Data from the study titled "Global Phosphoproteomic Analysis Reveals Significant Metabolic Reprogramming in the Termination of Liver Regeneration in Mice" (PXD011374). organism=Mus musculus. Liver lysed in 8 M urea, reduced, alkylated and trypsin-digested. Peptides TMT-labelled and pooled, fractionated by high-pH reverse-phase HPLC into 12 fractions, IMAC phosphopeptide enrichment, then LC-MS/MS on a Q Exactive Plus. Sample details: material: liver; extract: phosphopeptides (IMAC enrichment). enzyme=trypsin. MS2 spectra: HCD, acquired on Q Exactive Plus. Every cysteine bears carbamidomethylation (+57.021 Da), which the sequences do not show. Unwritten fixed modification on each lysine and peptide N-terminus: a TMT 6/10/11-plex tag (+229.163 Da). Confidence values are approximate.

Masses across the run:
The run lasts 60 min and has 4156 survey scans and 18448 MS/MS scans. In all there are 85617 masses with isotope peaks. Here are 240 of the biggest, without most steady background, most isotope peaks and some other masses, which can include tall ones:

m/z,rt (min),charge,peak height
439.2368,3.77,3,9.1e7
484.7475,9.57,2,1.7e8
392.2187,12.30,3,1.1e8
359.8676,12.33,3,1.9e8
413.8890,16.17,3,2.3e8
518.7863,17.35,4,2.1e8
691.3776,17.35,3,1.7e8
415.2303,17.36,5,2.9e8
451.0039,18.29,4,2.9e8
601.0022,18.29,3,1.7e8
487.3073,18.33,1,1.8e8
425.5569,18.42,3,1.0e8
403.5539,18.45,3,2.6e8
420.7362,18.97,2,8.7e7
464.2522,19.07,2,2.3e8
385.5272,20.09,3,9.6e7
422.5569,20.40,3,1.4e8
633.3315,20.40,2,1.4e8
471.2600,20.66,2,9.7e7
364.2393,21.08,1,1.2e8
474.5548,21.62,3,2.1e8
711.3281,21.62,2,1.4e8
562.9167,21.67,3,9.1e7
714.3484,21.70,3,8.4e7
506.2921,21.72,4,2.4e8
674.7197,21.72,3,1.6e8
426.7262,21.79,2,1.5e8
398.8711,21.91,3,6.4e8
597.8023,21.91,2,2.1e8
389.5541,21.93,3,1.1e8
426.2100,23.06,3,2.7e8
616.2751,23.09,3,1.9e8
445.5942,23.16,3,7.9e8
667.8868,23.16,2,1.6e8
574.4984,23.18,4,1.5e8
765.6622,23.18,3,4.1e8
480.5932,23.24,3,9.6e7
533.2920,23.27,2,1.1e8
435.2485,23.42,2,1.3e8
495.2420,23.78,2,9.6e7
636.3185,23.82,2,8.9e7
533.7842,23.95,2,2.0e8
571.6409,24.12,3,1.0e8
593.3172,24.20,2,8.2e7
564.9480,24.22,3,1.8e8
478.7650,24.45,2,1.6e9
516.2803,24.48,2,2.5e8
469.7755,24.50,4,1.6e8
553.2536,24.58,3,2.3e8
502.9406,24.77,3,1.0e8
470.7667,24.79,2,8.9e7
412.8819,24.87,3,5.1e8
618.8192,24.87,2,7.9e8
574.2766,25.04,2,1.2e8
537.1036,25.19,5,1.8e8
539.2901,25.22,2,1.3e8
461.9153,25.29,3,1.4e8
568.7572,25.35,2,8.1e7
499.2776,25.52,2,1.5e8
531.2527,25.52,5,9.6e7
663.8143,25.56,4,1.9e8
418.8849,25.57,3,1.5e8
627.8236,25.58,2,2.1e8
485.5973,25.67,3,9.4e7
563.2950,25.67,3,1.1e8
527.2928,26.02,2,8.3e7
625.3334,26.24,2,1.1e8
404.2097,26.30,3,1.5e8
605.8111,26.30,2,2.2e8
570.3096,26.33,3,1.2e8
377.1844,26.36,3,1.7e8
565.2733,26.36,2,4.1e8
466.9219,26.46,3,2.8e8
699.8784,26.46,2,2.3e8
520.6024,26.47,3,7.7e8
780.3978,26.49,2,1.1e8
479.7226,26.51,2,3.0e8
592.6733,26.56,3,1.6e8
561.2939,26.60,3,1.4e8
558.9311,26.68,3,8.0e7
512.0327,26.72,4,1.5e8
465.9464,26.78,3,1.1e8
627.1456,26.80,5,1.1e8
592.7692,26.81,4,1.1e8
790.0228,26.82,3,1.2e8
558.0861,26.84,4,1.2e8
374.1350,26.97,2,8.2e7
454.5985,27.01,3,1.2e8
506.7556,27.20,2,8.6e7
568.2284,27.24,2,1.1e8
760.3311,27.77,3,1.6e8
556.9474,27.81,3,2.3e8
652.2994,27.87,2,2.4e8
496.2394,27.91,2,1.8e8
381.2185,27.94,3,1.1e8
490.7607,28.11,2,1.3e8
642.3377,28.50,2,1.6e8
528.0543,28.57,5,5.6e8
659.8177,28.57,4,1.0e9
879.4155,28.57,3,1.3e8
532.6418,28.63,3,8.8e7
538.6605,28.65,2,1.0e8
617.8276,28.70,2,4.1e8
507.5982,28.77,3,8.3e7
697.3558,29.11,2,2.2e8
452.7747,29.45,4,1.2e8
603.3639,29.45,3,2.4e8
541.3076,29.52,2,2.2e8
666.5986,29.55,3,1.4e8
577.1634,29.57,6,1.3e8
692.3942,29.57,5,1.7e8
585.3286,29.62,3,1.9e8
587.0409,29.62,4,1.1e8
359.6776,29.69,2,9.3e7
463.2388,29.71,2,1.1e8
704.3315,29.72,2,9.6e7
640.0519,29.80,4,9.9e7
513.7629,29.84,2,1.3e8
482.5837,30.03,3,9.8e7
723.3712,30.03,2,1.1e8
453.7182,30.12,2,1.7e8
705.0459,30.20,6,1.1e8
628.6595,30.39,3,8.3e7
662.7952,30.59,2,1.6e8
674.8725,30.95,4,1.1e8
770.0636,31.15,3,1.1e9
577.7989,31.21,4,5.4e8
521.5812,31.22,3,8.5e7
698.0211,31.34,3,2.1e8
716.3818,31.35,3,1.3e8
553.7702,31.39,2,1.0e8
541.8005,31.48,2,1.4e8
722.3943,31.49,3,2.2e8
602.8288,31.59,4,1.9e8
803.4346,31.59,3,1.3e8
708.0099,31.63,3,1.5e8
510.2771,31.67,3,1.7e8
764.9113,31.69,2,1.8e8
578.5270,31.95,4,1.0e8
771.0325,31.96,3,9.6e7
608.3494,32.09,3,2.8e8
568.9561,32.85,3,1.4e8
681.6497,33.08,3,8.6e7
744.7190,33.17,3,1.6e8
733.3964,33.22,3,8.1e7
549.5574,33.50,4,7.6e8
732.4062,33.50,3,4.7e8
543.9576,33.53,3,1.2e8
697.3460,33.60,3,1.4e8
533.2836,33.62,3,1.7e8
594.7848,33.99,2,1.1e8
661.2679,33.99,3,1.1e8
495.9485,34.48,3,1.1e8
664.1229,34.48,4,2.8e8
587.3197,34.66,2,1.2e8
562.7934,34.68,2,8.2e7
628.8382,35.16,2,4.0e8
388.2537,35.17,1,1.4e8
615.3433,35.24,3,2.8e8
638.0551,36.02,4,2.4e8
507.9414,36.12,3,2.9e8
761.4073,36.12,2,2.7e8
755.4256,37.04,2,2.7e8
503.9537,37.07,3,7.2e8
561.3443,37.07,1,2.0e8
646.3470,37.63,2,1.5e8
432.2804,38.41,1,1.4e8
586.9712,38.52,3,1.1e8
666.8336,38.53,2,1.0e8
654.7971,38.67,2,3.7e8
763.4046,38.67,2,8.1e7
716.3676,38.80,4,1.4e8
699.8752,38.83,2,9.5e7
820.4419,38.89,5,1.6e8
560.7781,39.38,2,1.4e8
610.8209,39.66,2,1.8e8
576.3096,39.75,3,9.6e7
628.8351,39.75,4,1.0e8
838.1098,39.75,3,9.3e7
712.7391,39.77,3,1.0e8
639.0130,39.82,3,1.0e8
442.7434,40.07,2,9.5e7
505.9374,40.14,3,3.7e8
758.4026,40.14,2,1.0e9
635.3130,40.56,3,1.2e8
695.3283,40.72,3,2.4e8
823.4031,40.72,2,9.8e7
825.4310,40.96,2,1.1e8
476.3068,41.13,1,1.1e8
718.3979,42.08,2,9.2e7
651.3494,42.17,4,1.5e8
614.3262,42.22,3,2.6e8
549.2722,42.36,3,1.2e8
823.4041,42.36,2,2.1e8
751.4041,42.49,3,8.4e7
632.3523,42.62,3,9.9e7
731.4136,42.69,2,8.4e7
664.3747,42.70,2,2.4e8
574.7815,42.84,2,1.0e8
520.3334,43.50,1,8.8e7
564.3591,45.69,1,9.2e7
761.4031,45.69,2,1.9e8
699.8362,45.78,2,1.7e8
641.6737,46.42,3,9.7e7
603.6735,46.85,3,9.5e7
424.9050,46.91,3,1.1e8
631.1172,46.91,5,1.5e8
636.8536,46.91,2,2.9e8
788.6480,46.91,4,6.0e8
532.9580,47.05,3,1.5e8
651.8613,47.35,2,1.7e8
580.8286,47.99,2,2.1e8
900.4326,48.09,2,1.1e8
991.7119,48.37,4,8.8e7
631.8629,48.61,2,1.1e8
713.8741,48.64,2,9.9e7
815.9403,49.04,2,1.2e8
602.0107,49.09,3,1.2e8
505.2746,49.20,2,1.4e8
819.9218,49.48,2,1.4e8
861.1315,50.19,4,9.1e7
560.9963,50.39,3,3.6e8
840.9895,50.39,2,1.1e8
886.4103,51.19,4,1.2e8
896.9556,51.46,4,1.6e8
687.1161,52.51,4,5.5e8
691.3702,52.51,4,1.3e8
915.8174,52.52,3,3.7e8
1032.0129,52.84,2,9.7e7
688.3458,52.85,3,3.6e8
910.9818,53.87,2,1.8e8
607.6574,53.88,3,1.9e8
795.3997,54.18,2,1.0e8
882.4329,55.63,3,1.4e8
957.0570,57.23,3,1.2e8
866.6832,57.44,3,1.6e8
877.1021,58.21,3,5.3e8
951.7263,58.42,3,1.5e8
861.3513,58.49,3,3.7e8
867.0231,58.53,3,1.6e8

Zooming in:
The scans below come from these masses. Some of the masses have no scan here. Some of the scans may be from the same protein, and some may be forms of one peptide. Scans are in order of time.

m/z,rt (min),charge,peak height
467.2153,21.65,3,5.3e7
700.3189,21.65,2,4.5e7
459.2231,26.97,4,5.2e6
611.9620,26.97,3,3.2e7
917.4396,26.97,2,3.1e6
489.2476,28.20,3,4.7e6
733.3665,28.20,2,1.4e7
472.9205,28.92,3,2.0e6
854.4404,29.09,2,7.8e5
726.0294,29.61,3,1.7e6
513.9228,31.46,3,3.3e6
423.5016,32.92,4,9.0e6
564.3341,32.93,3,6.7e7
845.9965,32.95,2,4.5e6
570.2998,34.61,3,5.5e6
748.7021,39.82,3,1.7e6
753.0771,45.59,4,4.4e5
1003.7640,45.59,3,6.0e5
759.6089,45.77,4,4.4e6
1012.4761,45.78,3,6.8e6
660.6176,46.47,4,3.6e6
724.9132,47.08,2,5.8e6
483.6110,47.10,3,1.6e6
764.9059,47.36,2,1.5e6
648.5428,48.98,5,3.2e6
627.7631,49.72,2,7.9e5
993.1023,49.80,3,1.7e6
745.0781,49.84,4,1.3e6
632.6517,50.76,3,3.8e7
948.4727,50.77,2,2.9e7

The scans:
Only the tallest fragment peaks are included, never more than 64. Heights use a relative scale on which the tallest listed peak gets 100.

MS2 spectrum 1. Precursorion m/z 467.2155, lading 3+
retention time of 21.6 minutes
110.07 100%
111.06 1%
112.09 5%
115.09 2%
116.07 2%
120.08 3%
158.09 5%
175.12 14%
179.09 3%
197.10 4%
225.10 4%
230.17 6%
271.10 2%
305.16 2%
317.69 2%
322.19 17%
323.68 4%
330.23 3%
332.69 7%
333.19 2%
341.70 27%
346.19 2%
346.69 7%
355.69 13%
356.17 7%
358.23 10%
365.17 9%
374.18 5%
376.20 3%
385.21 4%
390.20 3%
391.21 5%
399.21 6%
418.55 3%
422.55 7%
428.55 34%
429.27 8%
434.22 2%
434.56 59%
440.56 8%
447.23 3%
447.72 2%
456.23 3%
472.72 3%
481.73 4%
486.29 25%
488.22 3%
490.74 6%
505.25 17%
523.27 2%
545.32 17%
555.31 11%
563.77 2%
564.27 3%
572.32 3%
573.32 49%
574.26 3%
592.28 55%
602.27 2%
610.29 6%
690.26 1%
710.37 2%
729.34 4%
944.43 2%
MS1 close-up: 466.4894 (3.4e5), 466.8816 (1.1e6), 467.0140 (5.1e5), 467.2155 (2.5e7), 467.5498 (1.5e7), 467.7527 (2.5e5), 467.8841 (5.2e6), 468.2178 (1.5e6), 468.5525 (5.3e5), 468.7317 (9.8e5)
Leading candidate: QAGSHSNS[Phospho]FR
Confidence in the match: secure
Source protein: Receptor-type tyrosine-protein phosphatase alpha (Ptpra, P18052)
Annotated peaks:
110.07: imm(H)
112.09: imm(R-NH3)
120.08: imm(F)
158.09: y1-NH3+
175.12: y1+
197.10: int SH-CO
225.10: int SH
230.17: cleaved tag
305.16: y2-NH3+
322.19: y2+
330.23: a1+
346.69: b5-H2O++
355.69: b5++
358.23: b1+
365.17: y6-H3PO4++
390.20: b6-H2O++
391.21: y3-H3PO4+
399.21: b6++
429.27: b2+
434.56: precursor-H3PO4+++
447.23: b7-H2O++
447.72: b7-NH3++
456.23: b7++
472.72: y9-H3PO4++
486.29: b3+
490.74: b8-H3PO4++
505.25: y4-H3PO4+
545.32: a4+
555.31: b4-H2O+
564.27: b9-H3PO4++
573.32: b4+
592.28: y5-H3PO4+
690.26: y5+
710.37: b5+
729.34: y6-H3PO4+
944.43: y9-H3PO4+

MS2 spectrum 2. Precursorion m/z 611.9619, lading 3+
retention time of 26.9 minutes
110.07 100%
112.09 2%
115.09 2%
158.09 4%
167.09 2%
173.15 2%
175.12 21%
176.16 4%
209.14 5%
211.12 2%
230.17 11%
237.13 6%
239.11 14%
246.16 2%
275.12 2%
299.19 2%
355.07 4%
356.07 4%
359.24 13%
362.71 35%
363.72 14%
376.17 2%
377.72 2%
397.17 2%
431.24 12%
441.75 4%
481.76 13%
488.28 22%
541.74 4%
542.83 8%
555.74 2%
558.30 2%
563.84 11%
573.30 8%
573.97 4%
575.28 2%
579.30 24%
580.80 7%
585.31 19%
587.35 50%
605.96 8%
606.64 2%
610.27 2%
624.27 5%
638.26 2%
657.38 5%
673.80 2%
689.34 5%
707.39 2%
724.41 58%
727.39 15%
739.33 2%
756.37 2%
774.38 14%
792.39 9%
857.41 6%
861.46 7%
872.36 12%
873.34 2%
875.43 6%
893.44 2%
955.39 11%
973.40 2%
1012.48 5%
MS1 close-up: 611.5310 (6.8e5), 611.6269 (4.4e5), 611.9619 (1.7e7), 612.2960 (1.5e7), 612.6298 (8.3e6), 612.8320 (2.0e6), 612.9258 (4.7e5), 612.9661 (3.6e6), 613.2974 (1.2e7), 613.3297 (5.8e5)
Leading candidate: S[Phospho]TSATDTHHVELAR
Confidence in the match: probable
Source protein: Branched-chain alpha-ketoacid dehydrogenase kinase (Bckdk, O55028)
Annotated peaks:
110.07: imm(H)
112.09: imm(R-NH3)
158.09: y1-NH3+
175.12: y1+
209.14: int HV-CO
211.12: int TH-CO
230.17: cleaved tag
237.13: int HV
239.11: int TH
246.16: y2+
275.12: int HH
359.24: y3+
362.71: y6++
376.17: int THH
397.17: b1+
431.24: y7++
481.76: y8++
488.28: y4+
555.74: b8++
575.28: b9-H3PO4++
579.30: precursor-H3PO4+++
580.80: y10-H2O++
587.35: y5+
605.96: precursor-H2O+++
624.27: b9++
673.80: b10++
689.34: b11-H3PO4++
707.39: y6-NH3+
724.41: y6+
739.33: b5-H2O+
774.38: b6-H3PO4+
861.46: y7+
872.36: b6+
875.43: b7-H3PO4+
955.39: b7-H2O+
973.40: b7+
1012.48: b8-H3PO4+

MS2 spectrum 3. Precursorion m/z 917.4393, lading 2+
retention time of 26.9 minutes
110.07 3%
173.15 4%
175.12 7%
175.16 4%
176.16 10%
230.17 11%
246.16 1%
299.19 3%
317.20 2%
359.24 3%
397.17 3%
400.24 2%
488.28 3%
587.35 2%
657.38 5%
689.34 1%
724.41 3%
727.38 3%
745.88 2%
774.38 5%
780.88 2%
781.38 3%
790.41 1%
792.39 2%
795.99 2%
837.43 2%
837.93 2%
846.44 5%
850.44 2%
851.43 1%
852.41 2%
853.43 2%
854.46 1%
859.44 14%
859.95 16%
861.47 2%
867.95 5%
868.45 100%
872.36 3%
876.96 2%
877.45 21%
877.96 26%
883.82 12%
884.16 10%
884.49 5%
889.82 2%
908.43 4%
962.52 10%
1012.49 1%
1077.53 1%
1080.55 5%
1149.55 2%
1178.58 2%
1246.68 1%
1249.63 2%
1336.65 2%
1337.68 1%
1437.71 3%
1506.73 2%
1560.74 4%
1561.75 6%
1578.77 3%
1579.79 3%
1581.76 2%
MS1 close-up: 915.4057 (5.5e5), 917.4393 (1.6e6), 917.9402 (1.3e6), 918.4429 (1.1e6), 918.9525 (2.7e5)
The same neutral mass as scan 2, at another charge and at about the same time. Recurring here: that scan's b6+, y1+, y2+, y3+, y4+, y5+, y6+ and y7+.
Leading candidate: S[Phospho]TSATDTHHVELAR
Confidence in the match: secure
Source protein: Branched-chain alpha-ketoacid dehydrogenase kinase (Bckdk, O55028)
Annotated peaks:
110.07: imm(H)
175.12: y1+
230.17: cleaved tag
246.16: y2+
359.24: y3+
397.17: b1+
400.24: b2-H3PO4+
488.28: y4+
587.35: y5+
689.34: b11-H3PO4++
724.41: y6+
745.88: b12-H3PO4++
774.38: b6-H3PO4+
861.47: y7+
868.45: precursor-H3PO4++
872.36: b6+
908.43: precursor-H2O++
962.52: y8+
1012.49: b8-H3PO4+
1077.53: y9+
1149.55: b9-H3PO4+
1178.58: y10+
1249.63: y11+
1336.65: y12+
1437.71: y13+

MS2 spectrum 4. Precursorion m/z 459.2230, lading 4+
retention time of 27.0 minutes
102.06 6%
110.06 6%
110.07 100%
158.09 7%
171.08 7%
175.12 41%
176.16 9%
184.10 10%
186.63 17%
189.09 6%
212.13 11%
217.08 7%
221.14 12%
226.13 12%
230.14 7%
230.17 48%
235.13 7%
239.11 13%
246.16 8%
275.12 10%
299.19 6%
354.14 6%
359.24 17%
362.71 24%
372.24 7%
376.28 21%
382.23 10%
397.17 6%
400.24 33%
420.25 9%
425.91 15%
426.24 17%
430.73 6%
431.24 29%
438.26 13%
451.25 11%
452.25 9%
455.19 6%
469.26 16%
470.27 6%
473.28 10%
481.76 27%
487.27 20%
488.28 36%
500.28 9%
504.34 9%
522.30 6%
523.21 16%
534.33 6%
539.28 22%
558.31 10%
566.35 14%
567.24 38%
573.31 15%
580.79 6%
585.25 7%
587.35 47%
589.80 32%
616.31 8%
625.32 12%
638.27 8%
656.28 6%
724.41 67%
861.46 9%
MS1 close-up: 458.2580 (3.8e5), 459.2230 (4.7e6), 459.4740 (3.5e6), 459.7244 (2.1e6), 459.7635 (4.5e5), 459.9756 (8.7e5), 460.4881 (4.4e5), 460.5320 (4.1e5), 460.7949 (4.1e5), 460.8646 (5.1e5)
The same neutral mass as scan 2, at another charge and at about the same time. Shared peaks include that scan's y2+, y3+, y4+, y5+, y6+, y6++, y7++ and y8++.
Leading candidate: S[Phospho]TSATDTHHVELAR
Confidence in the match: secure
Source protein: Branched-chain alpha-ketoacid dehydrogenase kinase (Bckdk, O55028)
Annotated peaks:
102.06: imm(E)
110.07: imm(H)
158.09: y1-NH3+
171.08: int TS-H2O
175.12: y1+
189.09: int TS
217.08: int TD
230.17: cleaved tag
239.11: int TH
246.16: y2+
275.12: int HH
354.14: int DTH
359.24: y3+
362.71: y6++
397.17: b1+
400.24: b2-H3PO4+
431.24: y7++
455.19: int TDTH
470.27: y4-H2O+
481.76: y8++
487.27: b3-H3PO4+
488.28: y4+
539.28: y9++
558.31: b4-H3PO4+
567.24: b3-H2O+
580.79: y10-H2O++
585.25: b3+
587.35: y5+
589.80: y10++
616.31: y11-H2O++
625.32: y11++
638.27: b4-H2O+
656.28: b4+
724.41: y6+

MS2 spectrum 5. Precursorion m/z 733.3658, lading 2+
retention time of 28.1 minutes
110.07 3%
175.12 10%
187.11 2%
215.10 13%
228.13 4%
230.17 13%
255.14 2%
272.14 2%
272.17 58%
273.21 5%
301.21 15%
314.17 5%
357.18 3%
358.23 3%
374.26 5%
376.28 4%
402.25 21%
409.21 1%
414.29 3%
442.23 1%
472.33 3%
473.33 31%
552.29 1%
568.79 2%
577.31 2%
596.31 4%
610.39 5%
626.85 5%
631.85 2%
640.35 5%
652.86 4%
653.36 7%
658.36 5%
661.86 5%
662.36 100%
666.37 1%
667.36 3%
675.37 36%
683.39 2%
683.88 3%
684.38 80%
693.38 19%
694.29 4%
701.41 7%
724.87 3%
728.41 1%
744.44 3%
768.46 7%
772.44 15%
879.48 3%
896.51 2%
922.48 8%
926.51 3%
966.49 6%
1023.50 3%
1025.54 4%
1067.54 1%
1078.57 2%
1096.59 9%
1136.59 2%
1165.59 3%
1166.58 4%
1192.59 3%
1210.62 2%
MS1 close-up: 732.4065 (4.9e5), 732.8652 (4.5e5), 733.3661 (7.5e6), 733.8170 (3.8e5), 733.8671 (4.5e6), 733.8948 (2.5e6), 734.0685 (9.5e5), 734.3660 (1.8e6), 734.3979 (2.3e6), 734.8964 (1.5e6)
Leading candidate: ATPTTAPGTS[Phospho]PR
Confidence in the match: secure
Source protein: Arf-GAP with GTPase, ANK repeat and PH domain-containing protein 3 (Agap3, Q8VHH5)
Annotated peaks:
175.12: y1+
230.17: cleaved tag
255.14: y2-NH3+
272.17: y2+
273.21: a1+
301.21: b1+
374.26: a2+
402.25: b2+
596.31: y6-H3PO4+
667.36: y7-H3PO4+
683.39: b5-H2O+
684.38: precursor-H3PO4++
694.29: y6+
701.41: b5+
772.44: b6+
926.51: b8+
966.49: y10-H3PO4+
1067.54: y11-H3PO4+
1096.59: b10-H3PO4+

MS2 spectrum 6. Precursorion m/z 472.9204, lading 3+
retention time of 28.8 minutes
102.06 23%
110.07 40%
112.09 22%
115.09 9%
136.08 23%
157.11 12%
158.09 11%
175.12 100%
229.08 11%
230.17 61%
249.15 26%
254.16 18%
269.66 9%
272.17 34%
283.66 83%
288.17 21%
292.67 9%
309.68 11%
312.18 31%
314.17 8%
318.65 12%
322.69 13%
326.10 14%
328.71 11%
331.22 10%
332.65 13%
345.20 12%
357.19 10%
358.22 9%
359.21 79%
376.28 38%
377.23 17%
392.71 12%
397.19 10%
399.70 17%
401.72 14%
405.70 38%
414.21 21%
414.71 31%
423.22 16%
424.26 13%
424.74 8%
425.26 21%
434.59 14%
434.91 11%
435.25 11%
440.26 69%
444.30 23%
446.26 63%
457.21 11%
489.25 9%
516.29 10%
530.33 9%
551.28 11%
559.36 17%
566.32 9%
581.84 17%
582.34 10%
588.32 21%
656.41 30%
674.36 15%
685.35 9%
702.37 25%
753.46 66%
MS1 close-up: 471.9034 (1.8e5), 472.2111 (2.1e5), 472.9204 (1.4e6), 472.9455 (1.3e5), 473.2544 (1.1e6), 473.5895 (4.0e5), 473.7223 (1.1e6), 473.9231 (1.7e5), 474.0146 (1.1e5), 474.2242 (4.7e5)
Leading candidate: FLNLSS[Phospho]TGIR
Confidence in the match: uncertain
Alternative assignments: FLNLS[Phospho]STGIR (uncertain)
The doubt is over which residue is modified.
Source protein: Toll-like receptor 2 (Tlr2, Q9QUN7)
Annotated peaks, taking the likeliest candidate:
112.09: imm(R-NH3)
157.11: y1-H2O+
158.09: y1-NH3+
175.12: y1+
230.17: cleaved tag
377.23: b1+
440.26: precursor-H3PO4+++
446.26: y4+

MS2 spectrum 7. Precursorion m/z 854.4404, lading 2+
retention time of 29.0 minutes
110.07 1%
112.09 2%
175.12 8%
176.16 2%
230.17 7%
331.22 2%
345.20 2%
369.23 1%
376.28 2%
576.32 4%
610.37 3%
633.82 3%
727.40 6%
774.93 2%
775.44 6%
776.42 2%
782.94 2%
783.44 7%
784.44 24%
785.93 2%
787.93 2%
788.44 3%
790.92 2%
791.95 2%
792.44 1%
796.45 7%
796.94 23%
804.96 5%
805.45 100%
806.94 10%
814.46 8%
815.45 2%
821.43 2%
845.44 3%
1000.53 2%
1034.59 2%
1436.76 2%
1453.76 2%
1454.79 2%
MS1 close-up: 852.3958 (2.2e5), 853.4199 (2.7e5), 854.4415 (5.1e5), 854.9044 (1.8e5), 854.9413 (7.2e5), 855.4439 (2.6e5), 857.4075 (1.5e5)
Leading candidate: TSGTPGNRPGS[Phospho]VIR
Confidence in the match: probable
Source protein: C-Jun-amino-terminal kinase-interacting protein 4 (Spag9, Q58A65)
Annotated peaks:
112.09: imm(R-NH3)
175.12: y1+
230.17: cleaved tag
331.22: b1+
576.32: b4+
610.37: y6-H3PO4+
805.45: precursor-H3PO4++
845.44: precursor-H2O++
1000.53: b8+
1034.59: y10-H3PO4+

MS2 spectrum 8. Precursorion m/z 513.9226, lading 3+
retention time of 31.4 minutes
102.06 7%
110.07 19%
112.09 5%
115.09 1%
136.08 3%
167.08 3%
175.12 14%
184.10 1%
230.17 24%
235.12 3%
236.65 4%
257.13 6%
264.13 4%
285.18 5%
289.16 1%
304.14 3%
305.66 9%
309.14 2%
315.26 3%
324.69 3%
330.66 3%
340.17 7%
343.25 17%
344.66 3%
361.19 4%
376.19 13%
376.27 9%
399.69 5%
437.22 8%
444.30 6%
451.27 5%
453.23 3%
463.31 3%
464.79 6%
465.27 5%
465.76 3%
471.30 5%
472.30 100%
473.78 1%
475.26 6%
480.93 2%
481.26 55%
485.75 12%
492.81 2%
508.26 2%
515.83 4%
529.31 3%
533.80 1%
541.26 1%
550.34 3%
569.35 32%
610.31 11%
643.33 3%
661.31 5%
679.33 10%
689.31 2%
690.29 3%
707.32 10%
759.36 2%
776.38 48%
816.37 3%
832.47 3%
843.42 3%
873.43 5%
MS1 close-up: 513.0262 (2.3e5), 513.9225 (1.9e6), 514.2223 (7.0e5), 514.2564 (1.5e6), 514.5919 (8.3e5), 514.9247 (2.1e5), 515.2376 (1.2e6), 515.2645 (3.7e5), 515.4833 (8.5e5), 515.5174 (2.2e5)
Leading candidate: LEPPPS[Phospho]PHSNR
Confidence in the match: secure
Source protein: Arf-GAP with GTPase, ANK repeat and PH domain-containing protein 3 (Agap3, Q8VHH5)
Annotated peaks:
102.06: imm(E)
110.07: imm(H)
112.09: imm(R-NH3)
175.12: y1+
230.17: cleaved tag
235.12: int PH
257.13: y4++
289.16: y2+
305.66: y5++
315.26: a1+
340.17: y6-H3PO4++
343.25: b1+
376.19: y3+
437.22: y8-H3PO4++
444.30: a2+
472.30: b2+
481.26: precursor-H3PO4+++
485.75: y9-H3PO4++
533.80: b8-H3PO4++
569.35: b3+
610.31: y5+
679.33: y6-H3PO4+
776.38: y7-H3PO4+
832.47: b6-H3PO4+
873.43: y8-H3PO4+

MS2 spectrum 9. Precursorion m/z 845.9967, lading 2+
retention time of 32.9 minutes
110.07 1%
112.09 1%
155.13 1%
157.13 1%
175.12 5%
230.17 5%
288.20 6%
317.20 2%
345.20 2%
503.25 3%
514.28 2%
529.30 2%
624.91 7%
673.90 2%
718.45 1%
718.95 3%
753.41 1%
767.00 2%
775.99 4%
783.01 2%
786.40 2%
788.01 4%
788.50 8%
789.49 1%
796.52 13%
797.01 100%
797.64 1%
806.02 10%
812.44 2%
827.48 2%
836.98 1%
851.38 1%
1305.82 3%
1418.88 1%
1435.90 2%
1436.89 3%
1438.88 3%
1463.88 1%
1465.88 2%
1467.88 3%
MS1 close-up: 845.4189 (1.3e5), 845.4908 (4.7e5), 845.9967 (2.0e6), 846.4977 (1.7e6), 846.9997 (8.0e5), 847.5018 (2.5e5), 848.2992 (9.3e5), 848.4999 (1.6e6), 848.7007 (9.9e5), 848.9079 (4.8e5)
Leading candidate: DKYKT[Phospho]LR
Confidence in the match: probable
Source protein: Radixin (Rdx, P26043) (or a close relative)
Annotated peaks:
112.09: imm(R-NH3)
175.12: y1+
230.17: cleaved tag
288.20: y2+
317.20: a1+
345.20: b1+
624.91: y6-H3PO4++
673.90: y6++
797.01: precursor-H3PO4++
836.98: precursor-H2O++
1305.82: b5-H3PO4+
1418.88: b6-H3PO4+

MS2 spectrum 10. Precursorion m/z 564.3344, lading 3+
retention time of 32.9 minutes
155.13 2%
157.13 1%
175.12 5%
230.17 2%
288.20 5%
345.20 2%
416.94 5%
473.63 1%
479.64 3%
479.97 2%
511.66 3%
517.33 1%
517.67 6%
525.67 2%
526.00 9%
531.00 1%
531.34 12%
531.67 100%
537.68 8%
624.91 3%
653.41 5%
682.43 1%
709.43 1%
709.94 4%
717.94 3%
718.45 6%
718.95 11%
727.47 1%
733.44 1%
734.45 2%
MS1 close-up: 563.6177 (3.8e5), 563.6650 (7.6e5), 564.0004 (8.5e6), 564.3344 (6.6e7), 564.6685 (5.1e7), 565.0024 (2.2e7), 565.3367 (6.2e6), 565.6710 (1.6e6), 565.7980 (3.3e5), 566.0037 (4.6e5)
The same neutral mass as scan 9, at another charge and at about the same time. The peaks in common include that scan's b1+, y1+ and y2+.
Leading candidate: DKYKT[Phospho]LR
Confidence in the match: probable
Source protein: Radixin (Rdx, P26043) (or a close relative)
Annotated peaks:
175.12: y1+
230.17: cleaved tag
288.20: y2+
345.20: b1+
531.67: precursor-H3PO4+++
624.91: y6-H3PO4++
653.41: b5-H3PO4++
709.94: b6-H3PO4++

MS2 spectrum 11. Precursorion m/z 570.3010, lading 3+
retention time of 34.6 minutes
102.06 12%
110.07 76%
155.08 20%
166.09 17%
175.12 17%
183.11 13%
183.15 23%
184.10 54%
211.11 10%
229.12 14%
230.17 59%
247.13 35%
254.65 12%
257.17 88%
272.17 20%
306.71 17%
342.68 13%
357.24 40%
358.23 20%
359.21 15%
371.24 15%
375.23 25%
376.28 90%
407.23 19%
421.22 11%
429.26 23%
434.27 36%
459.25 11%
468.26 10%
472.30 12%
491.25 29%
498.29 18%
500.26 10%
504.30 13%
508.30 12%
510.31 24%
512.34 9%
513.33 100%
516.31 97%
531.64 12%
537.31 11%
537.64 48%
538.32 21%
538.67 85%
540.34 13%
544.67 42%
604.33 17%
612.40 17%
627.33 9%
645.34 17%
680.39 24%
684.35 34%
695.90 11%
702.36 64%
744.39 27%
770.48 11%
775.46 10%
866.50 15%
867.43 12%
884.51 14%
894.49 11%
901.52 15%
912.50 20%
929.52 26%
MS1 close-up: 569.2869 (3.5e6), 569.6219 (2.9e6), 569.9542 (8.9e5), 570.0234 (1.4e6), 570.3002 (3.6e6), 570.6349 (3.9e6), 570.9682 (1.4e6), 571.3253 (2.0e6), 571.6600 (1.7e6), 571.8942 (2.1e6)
Leading candidate: M[Oxidation]NIAS[Phospho]PGTVHK
Confidence in the match: secure
Source protein: SNF-related serine/threonine-protein kinase (Snrk, Q8VDU5)
Annotated peaks:
110.07: imm(H)
230.17: cleaved tag
257.17: y2++
306.71: y3++
376.28: y1+
434.27: y6++
491.25: b2+
504.30: y8-H3PO4++
513.33: y2+
537.64: precursor-H3PO4+++
540.34: b3-CH4SO+
604.33: b3+
612.40: y3+
744.39: b5-H3PO4+
770.48: y5+

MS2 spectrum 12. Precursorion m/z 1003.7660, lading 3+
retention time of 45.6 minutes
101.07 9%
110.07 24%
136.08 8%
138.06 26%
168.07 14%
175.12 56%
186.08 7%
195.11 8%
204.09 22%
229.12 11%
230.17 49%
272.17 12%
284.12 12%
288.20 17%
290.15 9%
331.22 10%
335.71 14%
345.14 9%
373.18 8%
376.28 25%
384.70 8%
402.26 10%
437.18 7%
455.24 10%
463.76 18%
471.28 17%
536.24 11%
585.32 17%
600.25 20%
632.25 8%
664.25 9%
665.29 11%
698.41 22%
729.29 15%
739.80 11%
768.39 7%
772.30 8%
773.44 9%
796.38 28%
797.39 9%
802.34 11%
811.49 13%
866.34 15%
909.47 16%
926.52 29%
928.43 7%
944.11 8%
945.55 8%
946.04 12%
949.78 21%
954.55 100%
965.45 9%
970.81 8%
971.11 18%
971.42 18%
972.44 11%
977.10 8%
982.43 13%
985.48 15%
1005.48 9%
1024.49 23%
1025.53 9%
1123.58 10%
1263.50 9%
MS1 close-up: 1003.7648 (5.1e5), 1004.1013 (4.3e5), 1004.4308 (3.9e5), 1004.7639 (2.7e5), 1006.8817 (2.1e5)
Leading candidate: TAS[Phospho]NIIDVSAADSQGM[Oxidation]EQHEYM[Oxidation]DR
Confidence in the match: secure
Source protein: Ragulator complex protein LAMTOR1 (Lamtor1, Q9CQ22)
Annotated peaks:
101.07: imm(Q)
110.07: imm(H)
136.08: imm(Y)
175.12: y1+
230.17: cleaved tag
290.15: y2+
331.22: b1+
345.14: int SAAD
373.18: y3-CH4SO+
402.26: b2+
437.18: y3+
471.28: b3-H3PO4+
536.24: y4-CH4SO+
585.32: b4-H3PO4+
600.25: y4+
664.25: y10++
665.29: b4-H2O+
698.41: b5-H3PO4+
729.29: y5+
768.39: a5+
796.38: b5+
802.34: y6-CH4SO+
811.49: b6-H3PO4+
866.34: y6+
909.47: b6+
926.52: b7-H3PO4+
971.11: precursor-H3PO4+++
982.43: precursor-CH4SO+++
1024.49: b7+
1263.50: y10-CH4SO+

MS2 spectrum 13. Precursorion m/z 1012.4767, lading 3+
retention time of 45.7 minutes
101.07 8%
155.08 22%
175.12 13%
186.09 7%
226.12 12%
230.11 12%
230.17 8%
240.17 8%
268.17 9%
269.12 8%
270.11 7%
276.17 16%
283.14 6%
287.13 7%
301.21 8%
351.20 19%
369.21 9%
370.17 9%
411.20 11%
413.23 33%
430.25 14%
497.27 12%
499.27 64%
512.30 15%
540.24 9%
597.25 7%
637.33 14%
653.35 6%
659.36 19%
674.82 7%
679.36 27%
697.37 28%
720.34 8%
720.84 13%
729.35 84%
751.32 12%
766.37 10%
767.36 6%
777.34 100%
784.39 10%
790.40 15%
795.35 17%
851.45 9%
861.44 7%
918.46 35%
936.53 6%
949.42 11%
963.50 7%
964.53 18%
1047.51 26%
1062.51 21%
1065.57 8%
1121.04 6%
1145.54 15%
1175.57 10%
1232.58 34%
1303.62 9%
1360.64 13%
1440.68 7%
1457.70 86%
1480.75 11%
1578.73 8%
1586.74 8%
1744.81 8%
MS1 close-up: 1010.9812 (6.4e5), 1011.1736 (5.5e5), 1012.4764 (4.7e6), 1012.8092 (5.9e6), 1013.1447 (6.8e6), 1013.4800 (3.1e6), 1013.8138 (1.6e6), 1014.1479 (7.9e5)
Leading candidate: AES[Phospho]PTPGLTQGTEPGAGQEGAMFVHTR
Confidence in the match: secure
Source protein: Vacuolar fusion protein MON1 homolog A (Mon1a, Q6PDG8)
Annotated peaks:
101.07: imm(Q)
155.08: int PG
175.12: y1+
186.09: int QG
226.12: int PGA
230.11: int TQ
230.17: cleaved tag
268.17: int PGL
269.12: int TQG-H2O
276.17: y2+
283.14: int PGAG
287.13: int TQG
301.21: b1+
369.21: int TPGL
411.20: int PGAGQ
413.23: y3+
430.25: b2+
497.27: int PGLTQ
499.27: b3-H3PO4+
512.30: y4+
540.24: int PGAGQE
597.25: b3+
659.36: y5+
697.37: b5-H3PO4+
720.34: y14-H2O++
720.84: y14-NH3++
729.35: y14++
767.36: a5+
777.34: b5-H2O+
790.40: y6+
795.35: b5+
851.45: b7-H3PO4+
861.44: y7+
918.46: y8+
949.42: b7+
964.53: b8-H3PO4+
1047.51: y9+
1062.51: b8+
1065.57: b9-H3PO4+
1121.04: y22++
1145.54: b9-H2O+
1175.57: y10+
1232.58: y11+
1303.62: y12+
1360.64: y13+
1440.68: y14-NH3+
1457.70: y14+
1480.75: b13-H3PO4+
1578.73: b13+
1586.74: y15+
1744.81: y17+

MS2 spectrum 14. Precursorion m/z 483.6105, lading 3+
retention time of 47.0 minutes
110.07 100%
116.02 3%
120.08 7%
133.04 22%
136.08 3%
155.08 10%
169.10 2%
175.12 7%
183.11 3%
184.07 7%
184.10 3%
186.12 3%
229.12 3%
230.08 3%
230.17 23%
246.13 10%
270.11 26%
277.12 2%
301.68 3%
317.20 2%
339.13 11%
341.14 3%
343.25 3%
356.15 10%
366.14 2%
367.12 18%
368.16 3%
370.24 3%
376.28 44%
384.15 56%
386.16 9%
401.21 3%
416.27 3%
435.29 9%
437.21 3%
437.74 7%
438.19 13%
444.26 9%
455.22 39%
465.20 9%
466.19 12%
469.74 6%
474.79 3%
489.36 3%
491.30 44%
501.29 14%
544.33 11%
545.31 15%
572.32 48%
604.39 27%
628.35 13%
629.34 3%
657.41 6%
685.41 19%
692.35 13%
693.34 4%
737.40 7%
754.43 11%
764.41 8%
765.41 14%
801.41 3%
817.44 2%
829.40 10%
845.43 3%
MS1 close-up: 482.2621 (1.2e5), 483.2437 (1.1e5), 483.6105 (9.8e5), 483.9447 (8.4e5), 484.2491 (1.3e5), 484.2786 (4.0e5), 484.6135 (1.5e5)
Leading candidate: VDGALCLDK
Confidence in the match: secure
Source protein: Hemopexin (Hpx, Q91X72)
Annotated peaks:
133.04: imm(C(cam))
230.17: cleaved tag
376.28: y1+
416.27: a2+
444.26: b2+
491.30: y2+
501.29: b3+
544.33: a4+
572.32: b4+
604.39: y3+
657.41: a5+
685.41: b5+
764.41: y4+
817.44: a6+
845.43: b6+

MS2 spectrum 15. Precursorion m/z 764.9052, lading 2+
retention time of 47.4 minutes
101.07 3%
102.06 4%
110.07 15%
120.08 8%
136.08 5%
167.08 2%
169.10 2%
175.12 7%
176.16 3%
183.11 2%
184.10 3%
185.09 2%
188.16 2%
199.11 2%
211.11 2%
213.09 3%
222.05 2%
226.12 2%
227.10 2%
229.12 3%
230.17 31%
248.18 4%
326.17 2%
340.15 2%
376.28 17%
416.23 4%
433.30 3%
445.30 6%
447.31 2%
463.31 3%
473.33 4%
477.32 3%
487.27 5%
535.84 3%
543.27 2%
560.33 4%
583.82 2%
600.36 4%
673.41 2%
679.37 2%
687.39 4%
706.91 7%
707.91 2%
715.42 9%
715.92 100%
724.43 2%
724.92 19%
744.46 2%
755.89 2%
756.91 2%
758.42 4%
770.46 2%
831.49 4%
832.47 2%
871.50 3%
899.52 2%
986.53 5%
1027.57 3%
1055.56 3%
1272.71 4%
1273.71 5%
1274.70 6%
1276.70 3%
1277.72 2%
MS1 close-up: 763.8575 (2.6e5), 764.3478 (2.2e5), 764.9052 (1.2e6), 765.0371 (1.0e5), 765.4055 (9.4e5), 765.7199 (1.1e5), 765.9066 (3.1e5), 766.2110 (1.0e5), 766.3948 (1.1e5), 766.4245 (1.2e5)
Leading candidate: GEALSALDS[Phospho]K
Confidence in the match: secure
Source protein: Vesicle-trafficking protein SEC22b (Sec22b, O08547)
Annotated peaks:
102.06: imm(E)
229.12: int LD
230.17: cleaved tag
376.28: y1+
416.23: b2+
445.30: y2-H3PO4+
487.27: b3+
543.27: y2+
560.33: y3-H3PO4+
600.36: b4+
673.41: y4-H3PO4+
687.39: b5+
715.92: precursor-H3PO4++
755.89: precursor-H2O++
758.42: b6+
831.49: y6-H3PO4+
871.50: b7+
986.53: b8+
1055.56: b9-H3PO4+

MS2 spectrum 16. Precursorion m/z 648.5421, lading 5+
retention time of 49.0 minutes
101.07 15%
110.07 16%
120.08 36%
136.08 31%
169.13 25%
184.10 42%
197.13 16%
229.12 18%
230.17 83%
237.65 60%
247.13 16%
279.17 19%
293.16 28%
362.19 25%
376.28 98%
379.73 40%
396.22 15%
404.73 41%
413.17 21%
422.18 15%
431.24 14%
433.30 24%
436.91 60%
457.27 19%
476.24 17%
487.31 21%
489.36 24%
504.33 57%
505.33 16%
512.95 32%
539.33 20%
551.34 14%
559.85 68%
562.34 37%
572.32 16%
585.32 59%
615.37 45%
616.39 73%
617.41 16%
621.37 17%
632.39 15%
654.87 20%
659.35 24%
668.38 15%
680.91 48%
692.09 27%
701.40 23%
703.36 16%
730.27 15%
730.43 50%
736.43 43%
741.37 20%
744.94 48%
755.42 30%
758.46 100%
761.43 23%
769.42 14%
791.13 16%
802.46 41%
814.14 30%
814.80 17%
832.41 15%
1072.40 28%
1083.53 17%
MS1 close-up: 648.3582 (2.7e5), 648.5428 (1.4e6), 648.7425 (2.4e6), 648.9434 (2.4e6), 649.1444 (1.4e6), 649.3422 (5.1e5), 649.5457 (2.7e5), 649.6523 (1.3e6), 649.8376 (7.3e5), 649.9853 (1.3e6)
Leading candidate: SAS[Phospho]QSS[Phospho]LDKLDQELKEQQK
Confidence in the match: uncertain
Alternative assignments: SAS[Phospho]QS[Phospho]SLDKLDQELKEQQK (uncertain); S[Phospho]ASQS[Phospho]SLDKLDQELKEQQK (outside chance)
The doubt is over which residue is modified.
Source protein: C-Jun-amino-terminal kinase-interacting protein 4 (Spag9, Q58A65)
Annotated peaks, taking the likeliest candidate:
101.07: imm(Q)
230.17: cleaved tag
376.28: y1+
487.31: y2-NH3+
504.33: y2+
551.34: y5-NH3++
559.85: y5++
585.32: b4-H3PO4+
615.37: y3-NH3+
616.39: y6++
632.39: y3+
680.91: y7++
692.09: y11+++
701.40: int DKLD
730.43: y12+++
736.43: y8-NH3++
744.94: y8++
761.43: y4+
802.46: y9++

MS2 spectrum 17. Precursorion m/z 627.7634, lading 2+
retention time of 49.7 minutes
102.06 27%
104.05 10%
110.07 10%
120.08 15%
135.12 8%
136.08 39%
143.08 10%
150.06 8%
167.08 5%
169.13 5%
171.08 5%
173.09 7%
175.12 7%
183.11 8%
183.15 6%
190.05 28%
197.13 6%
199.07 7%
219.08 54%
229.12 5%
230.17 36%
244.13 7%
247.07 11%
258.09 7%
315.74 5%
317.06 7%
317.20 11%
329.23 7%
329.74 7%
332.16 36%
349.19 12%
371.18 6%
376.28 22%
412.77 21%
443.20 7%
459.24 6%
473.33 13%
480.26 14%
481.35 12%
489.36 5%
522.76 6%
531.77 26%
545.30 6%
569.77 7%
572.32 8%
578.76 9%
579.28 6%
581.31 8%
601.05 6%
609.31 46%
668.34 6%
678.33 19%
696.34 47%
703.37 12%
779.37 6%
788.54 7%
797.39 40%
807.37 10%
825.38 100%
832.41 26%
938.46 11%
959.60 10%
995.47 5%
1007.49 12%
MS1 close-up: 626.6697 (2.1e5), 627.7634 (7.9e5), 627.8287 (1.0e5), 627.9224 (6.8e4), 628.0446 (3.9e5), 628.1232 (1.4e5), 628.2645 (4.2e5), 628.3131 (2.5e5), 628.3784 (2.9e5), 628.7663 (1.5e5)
Leading candidate: SYESEIS[Phospho]M
Confidence in the match: secure
Source protein: Hydroxylysine kinase (Hykk, Q5U5V2)
Annotated peaks:
102.06: imm(E)
104.05: imm(M)
136.08: imm(Y)
150.06: y1+
219.08: y2-H3PO4+
230.17: cleaved tag
317.06: y2+
317.20: b1+
332.16: y3-H3PO4+
480.26: b2+
581.31: a3+
609.31: b3+
668.34: a4+
678.33: b4-H2O+
696.34: b4+
797.39: a5+
807.37: b5-H2O+
825.38: b5+
938.46: b6+
1007.49: b7-H3PO4+

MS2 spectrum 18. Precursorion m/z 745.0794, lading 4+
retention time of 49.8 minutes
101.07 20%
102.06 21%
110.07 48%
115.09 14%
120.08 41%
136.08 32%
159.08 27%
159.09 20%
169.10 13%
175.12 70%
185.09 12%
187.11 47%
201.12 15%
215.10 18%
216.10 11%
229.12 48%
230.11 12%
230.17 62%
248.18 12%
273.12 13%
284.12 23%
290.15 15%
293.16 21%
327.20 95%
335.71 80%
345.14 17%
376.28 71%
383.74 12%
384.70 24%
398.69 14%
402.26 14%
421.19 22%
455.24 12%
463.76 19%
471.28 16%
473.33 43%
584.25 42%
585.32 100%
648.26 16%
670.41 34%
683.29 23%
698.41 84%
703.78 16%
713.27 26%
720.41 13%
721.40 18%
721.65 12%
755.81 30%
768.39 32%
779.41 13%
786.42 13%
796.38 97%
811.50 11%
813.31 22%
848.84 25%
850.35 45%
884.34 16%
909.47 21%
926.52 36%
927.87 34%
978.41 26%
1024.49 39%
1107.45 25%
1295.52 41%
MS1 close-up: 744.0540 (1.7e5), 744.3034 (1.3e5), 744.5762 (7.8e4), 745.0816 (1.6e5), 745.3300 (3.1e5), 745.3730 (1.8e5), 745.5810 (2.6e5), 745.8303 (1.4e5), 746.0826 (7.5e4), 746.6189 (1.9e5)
Against scan 12, the neutral mass is about 31.99 Da lighter. Recurring here: scan 12's b2+, b5+, b6+, b7+, y1+ and y2+. Shifted by that mass, divided by the ion's charge: that scan's y10++ to 648.26.
Leading candidate: TAS[Phospho]NIIDVSAADSQGMEQHEYMDR
Confidence in the match: secure
Source protein: Ragulator complex protein LAMTOR1 (Lamtor1, Q9CQ22)
Annotated peaks:
101.07: imm(Q)
102.06: imm(E)
110.07: imm(H)
136.08: imm(Y)
159.08: int SA
169.10: int VS-H2O
175.12: y1+
187.11: int VS
201.12: int ID-CO
215.10: int DV
216.10: int SQ
229.12: int ID
230.11: int SAA
230.17: cleaved tag
273.12: y2-NH3+
284.12: y6+++
290.15: y2+
345.14: int SAAD
402.26: b2+
421.19: y3+
471.28: b3-H3PO4+
584.25: y4+
585.32: b4-H3PO4+
648.26: y10++
683.29: b4+
698.41: b5-H3PO4+
703.78: y11-NH3++
755.81: y12++
768.39: a5+
796.38: b5+
811.50: b6-H3PO4+
813.31: y13++
848.84: y14++
850.35: y6+
884.34: y15++
909.47: b6+
926.52: b7-H3PO4+
927.87: y16++
978.41: y7+
1024.49: b7+
1107.45: y8+
1295.52: y10+

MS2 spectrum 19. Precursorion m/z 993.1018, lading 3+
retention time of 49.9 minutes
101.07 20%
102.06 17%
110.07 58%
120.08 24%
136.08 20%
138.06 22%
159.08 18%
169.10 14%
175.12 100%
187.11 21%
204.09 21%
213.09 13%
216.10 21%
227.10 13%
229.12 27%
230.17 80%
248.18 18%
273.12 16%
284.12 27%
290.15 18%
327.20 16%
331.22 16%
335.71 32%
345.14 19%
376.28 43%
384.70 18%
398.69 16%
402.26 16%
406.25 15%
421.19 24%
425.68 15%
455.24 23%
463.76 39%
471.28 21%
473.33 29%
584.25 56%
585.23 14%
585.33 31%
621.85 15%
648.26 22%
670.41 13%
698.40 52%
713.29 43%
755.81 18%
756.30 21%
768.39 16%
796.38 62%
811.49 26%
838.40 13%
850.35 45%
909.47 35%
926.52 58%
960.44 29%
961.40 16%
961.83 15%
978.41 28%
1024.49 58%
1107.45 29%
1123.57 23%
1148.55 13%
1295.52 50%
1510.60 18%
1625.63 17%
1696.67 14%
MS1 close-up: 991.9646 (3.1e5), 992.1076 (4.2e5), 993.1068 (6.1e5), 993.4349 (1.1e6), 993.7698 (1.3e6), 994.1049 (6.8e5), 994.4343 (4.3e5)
The same neutral mass as scan 18, in a different charge state and at about the same time. Shared peaks include that scan's y3+, y4+, y6+, y7+, y8+, y10+, y10++ and y12++.
Leading candidate: TAS[Phospho]NIIDVSAADSQGMEQHEYMDR
Confidence in the match: secure
Source protein: Ragulator complex protein LAMTOR1 (Lamtor1, Q9CQ22)
Annotated peaks:
101.07: imm(Q)
102.06: imm(E)
110.07: imm(H)
136.08: imm(Y)
159.08: int SA
169.10: int VS-H2O
175.12: y1+
187.11: int VS
216.10: int SQ
229.12: int ID
230.17: cleaved tag
273.12: y2-NH3+
290.15: y2+
331.22: b1+
345.14: int SAAD
402.26: b2+
421.19: y3+
425.68: y6++
471.28: b3-H3PO4+
584.25: y4+
648.26: y10++
698.40: b5-H3PO4+
713.29: y5+
755.81: y12++
756.30: y12++ M+1
768.39: a5+
796.38: b5+
811.49: b6-H3PO4+
850.35: y6+
909.47: b6+
926.52: b7-H3PO4+
960.44: precursor-H3PO4+++
978.41: y7+
1024.49: b7+
1107.45: y8+
1123.57: b8+
1295.52: y10+
1510.60: y12+
1625.63: y13+
1696.67: y14+

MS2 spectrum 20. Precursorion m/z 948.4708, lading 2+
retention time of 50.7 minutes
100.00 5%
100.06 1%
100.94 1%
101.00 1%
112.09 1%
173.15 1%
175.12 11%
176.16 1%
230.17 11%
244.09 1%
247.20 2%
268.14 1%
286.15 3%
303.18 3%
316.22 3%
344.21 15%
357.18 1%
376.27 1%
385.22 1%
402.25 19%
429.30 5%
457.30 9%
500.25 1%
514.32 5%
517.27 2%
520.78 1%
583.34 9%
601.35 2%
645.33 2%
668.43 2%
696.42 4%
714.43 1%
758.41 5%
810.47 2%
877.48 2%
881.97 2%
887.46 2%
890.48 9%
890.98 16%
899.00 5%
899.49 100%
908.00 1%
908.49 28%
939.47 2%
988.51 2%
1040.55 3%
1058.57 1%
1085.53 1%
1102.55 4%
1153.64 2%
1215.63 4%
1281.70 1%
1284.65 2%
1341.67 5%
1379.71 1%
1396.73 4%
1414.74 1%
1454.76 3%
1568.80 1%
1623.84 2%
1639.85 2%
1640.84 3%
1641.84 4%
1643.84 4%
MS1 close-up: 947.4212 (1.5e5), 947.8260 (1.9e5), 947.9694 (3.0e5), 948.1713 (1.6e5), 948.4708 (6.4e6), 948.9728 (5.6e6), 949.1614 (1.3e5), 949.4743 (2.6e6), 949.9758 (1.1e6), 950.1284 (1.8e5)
Leading candidate: NLGS[Phospho]INTELQDVQR
Confidence in the match: secure
Source protein: Vesicle-trafficking protein SEC22b (Sec22b, O08547)
Annotated peaks:
112.09: imm(R-NH3)
175.12: y1+
230.17: cleaved tag
244.09: int QD
286.15: y2-NH3+
303.18: y2+
316.22: a1+
344.21: b1+
357.18: int LQD
385.22: y3-NH3+
402.25: y3+
429.30: a2+
457.30: b2+
500.25: y4-NH3+
514.32: b3+
517.27: y4+
583.34: b4-H3PO4+
645.33: y5+
696.42: b5-H3PO4+
758.41: y6+
810.47: b6-H3PO4+
887.46: y7+
899.49: precursor-H3PO4++
939.47: precursor-H2O++
988.51: y8+
1040.55: b8-H3PO4+
1085.53: y9-NH3+
1102.55: y9+
1153.64: b9-H3PO4+
1215.63: y10+
1281.70: b10-H3PO4+
1284.65: y11-H3PO4+
1341.67: y12-H3PO4+
1396.73: b11-H3PO4+
1454.76: y13-H3PO4+

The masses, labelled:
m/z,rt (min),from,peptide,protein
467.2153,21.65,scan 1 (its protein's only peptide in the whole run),QAGSHSNS[Phospho]FR,Ptpra (rests on one peptide)
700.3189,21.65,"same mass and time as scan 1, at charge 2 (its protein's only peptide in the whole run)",QAGSHSNS[Phospho]FR,Ptpra (rests on one peptide)
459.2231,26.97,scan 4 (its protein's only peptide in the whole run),S[Phospho]TSATDTHHVELAR,Bckdk (rests on one peptide)
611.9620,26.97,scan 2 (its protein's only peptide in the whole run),S[Phospho]TSATDTHHVELAR,Bckdk (rests on one peptide)
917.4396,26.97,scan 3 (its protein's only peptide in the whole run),S[Phospho]TSATDTHHVELAR,Bckdk (rests on one peptide)
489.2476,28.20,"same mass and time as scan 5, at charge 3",ATPTTAPGTS[Phospho]PR,Agap3
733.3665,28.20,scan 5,ATPTTAPGTS[Phospho]PR,Agap3
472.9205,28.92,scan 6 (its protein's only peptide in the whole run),FLNLSS[Phospho]TGIR (site uncertain),Tlr2 (rests on one peptide)
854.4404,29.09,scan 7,TSGTPGNRPGS[Phospho]VIR,Spag9
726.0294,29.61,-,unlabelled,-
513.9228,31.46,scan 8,LEPPPS[Phospho]PHSNR,Agap3
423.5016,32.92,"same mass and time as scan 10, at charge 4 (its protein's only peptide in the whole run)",DKYKT[Phospho]LR,Rdx (or a close relative) (rests on one peptide)
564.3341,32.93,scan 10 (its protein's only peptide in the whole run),DKYKT[Phospho]LR,Rdx (or a close relative) (rests on one peptide)
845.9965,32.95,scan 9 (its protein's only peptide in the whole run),DKYKT[Phospho]LR,Rdx (or a close relative) (rests on one peptide)
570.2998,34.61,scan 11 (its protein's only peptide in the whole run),M[Oxidation]NIAS[Phospho]PGTVHK,Snrk (rests on one peptide)
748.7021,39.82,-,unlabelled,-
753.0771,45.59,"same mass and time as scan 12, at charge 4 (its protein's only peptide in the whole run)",TAS[Phospho]NIIDVSAADSQGM[Oxidation]EQHEYM[Oxidation]DR,Lamtor1 (rests on one peptide)
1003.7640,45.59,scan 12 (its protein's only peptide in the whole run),TAS[Phospho]NIIDVSAADSQGM[Oxidation]EQHEYM[Oxidation]DR,Lamtor1 (rests on one peptide)
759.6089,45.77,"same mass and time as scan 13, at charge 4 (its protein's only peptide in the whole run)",AES[Phospho]PTPGLTQGTEPGAGQEGAMFVHTR,Mon1a (rests on one peptide)
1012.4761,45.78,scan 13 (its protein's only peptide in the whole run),AES[Phospho]PTPGLTQGTEPGAGQEGAMFVHTR,Mon1a (rests on one peptide)
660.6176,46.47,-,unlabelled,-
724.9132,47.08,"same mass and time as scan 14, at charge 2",VDGALCLDK,Hpx
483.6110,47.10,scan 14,VDGALCLDK,Hpx
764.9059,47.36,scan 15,GEALSALDS[Phospho]K,Sec22b
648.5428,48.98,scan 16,SAS[Phospho]QSS[Phospho]LDKLDQELKEQQK (site uncertain),Spag9
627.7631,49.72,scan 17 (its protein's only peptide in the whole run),SYESEIS[Phospho]M,Hykk (rests on one peptide)
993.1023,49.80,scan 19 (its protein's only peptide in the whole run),TAS[Phospho]NIIDVSAADSQGMEQHEYMDR,Lamtor1 (rests on one peptide)
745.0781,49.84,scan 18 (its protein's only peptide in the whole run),TAS[Phospho]NIIDVSAADSQGMEQHEYMDR,Lamtor1 (rests on one peptide)
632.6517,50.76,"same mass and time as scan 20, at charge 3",NLGS[Phospho]INTELQDVQR,Sec22b
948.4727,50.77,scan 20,NLGS[Phospho]INTELQDVQR,Sec22b

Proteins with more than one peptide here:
- Scans 5 and 8: 2 peptides of Arf-GAP with GTPase, ANK repeat and PH domain-containing protein 3 (Agap3, Q8VHH5). These scans cover residues 469-480 and 568-578 of its 910 residues.
- Scans 7 and 16: 2 peptides of C-Jun-amino-terminal kinase-interacting protein 4 (Spag9, Q58A65). These scans cover residues 728-746 and 1178-1191 of its 1321 residues.
- Scans 15 and 20: 2 peptides of Vesicle-trafficking protein SEC22b (Sec22b, O08547). These scans cover residues 134-147 and 160-169 of its 215 residues.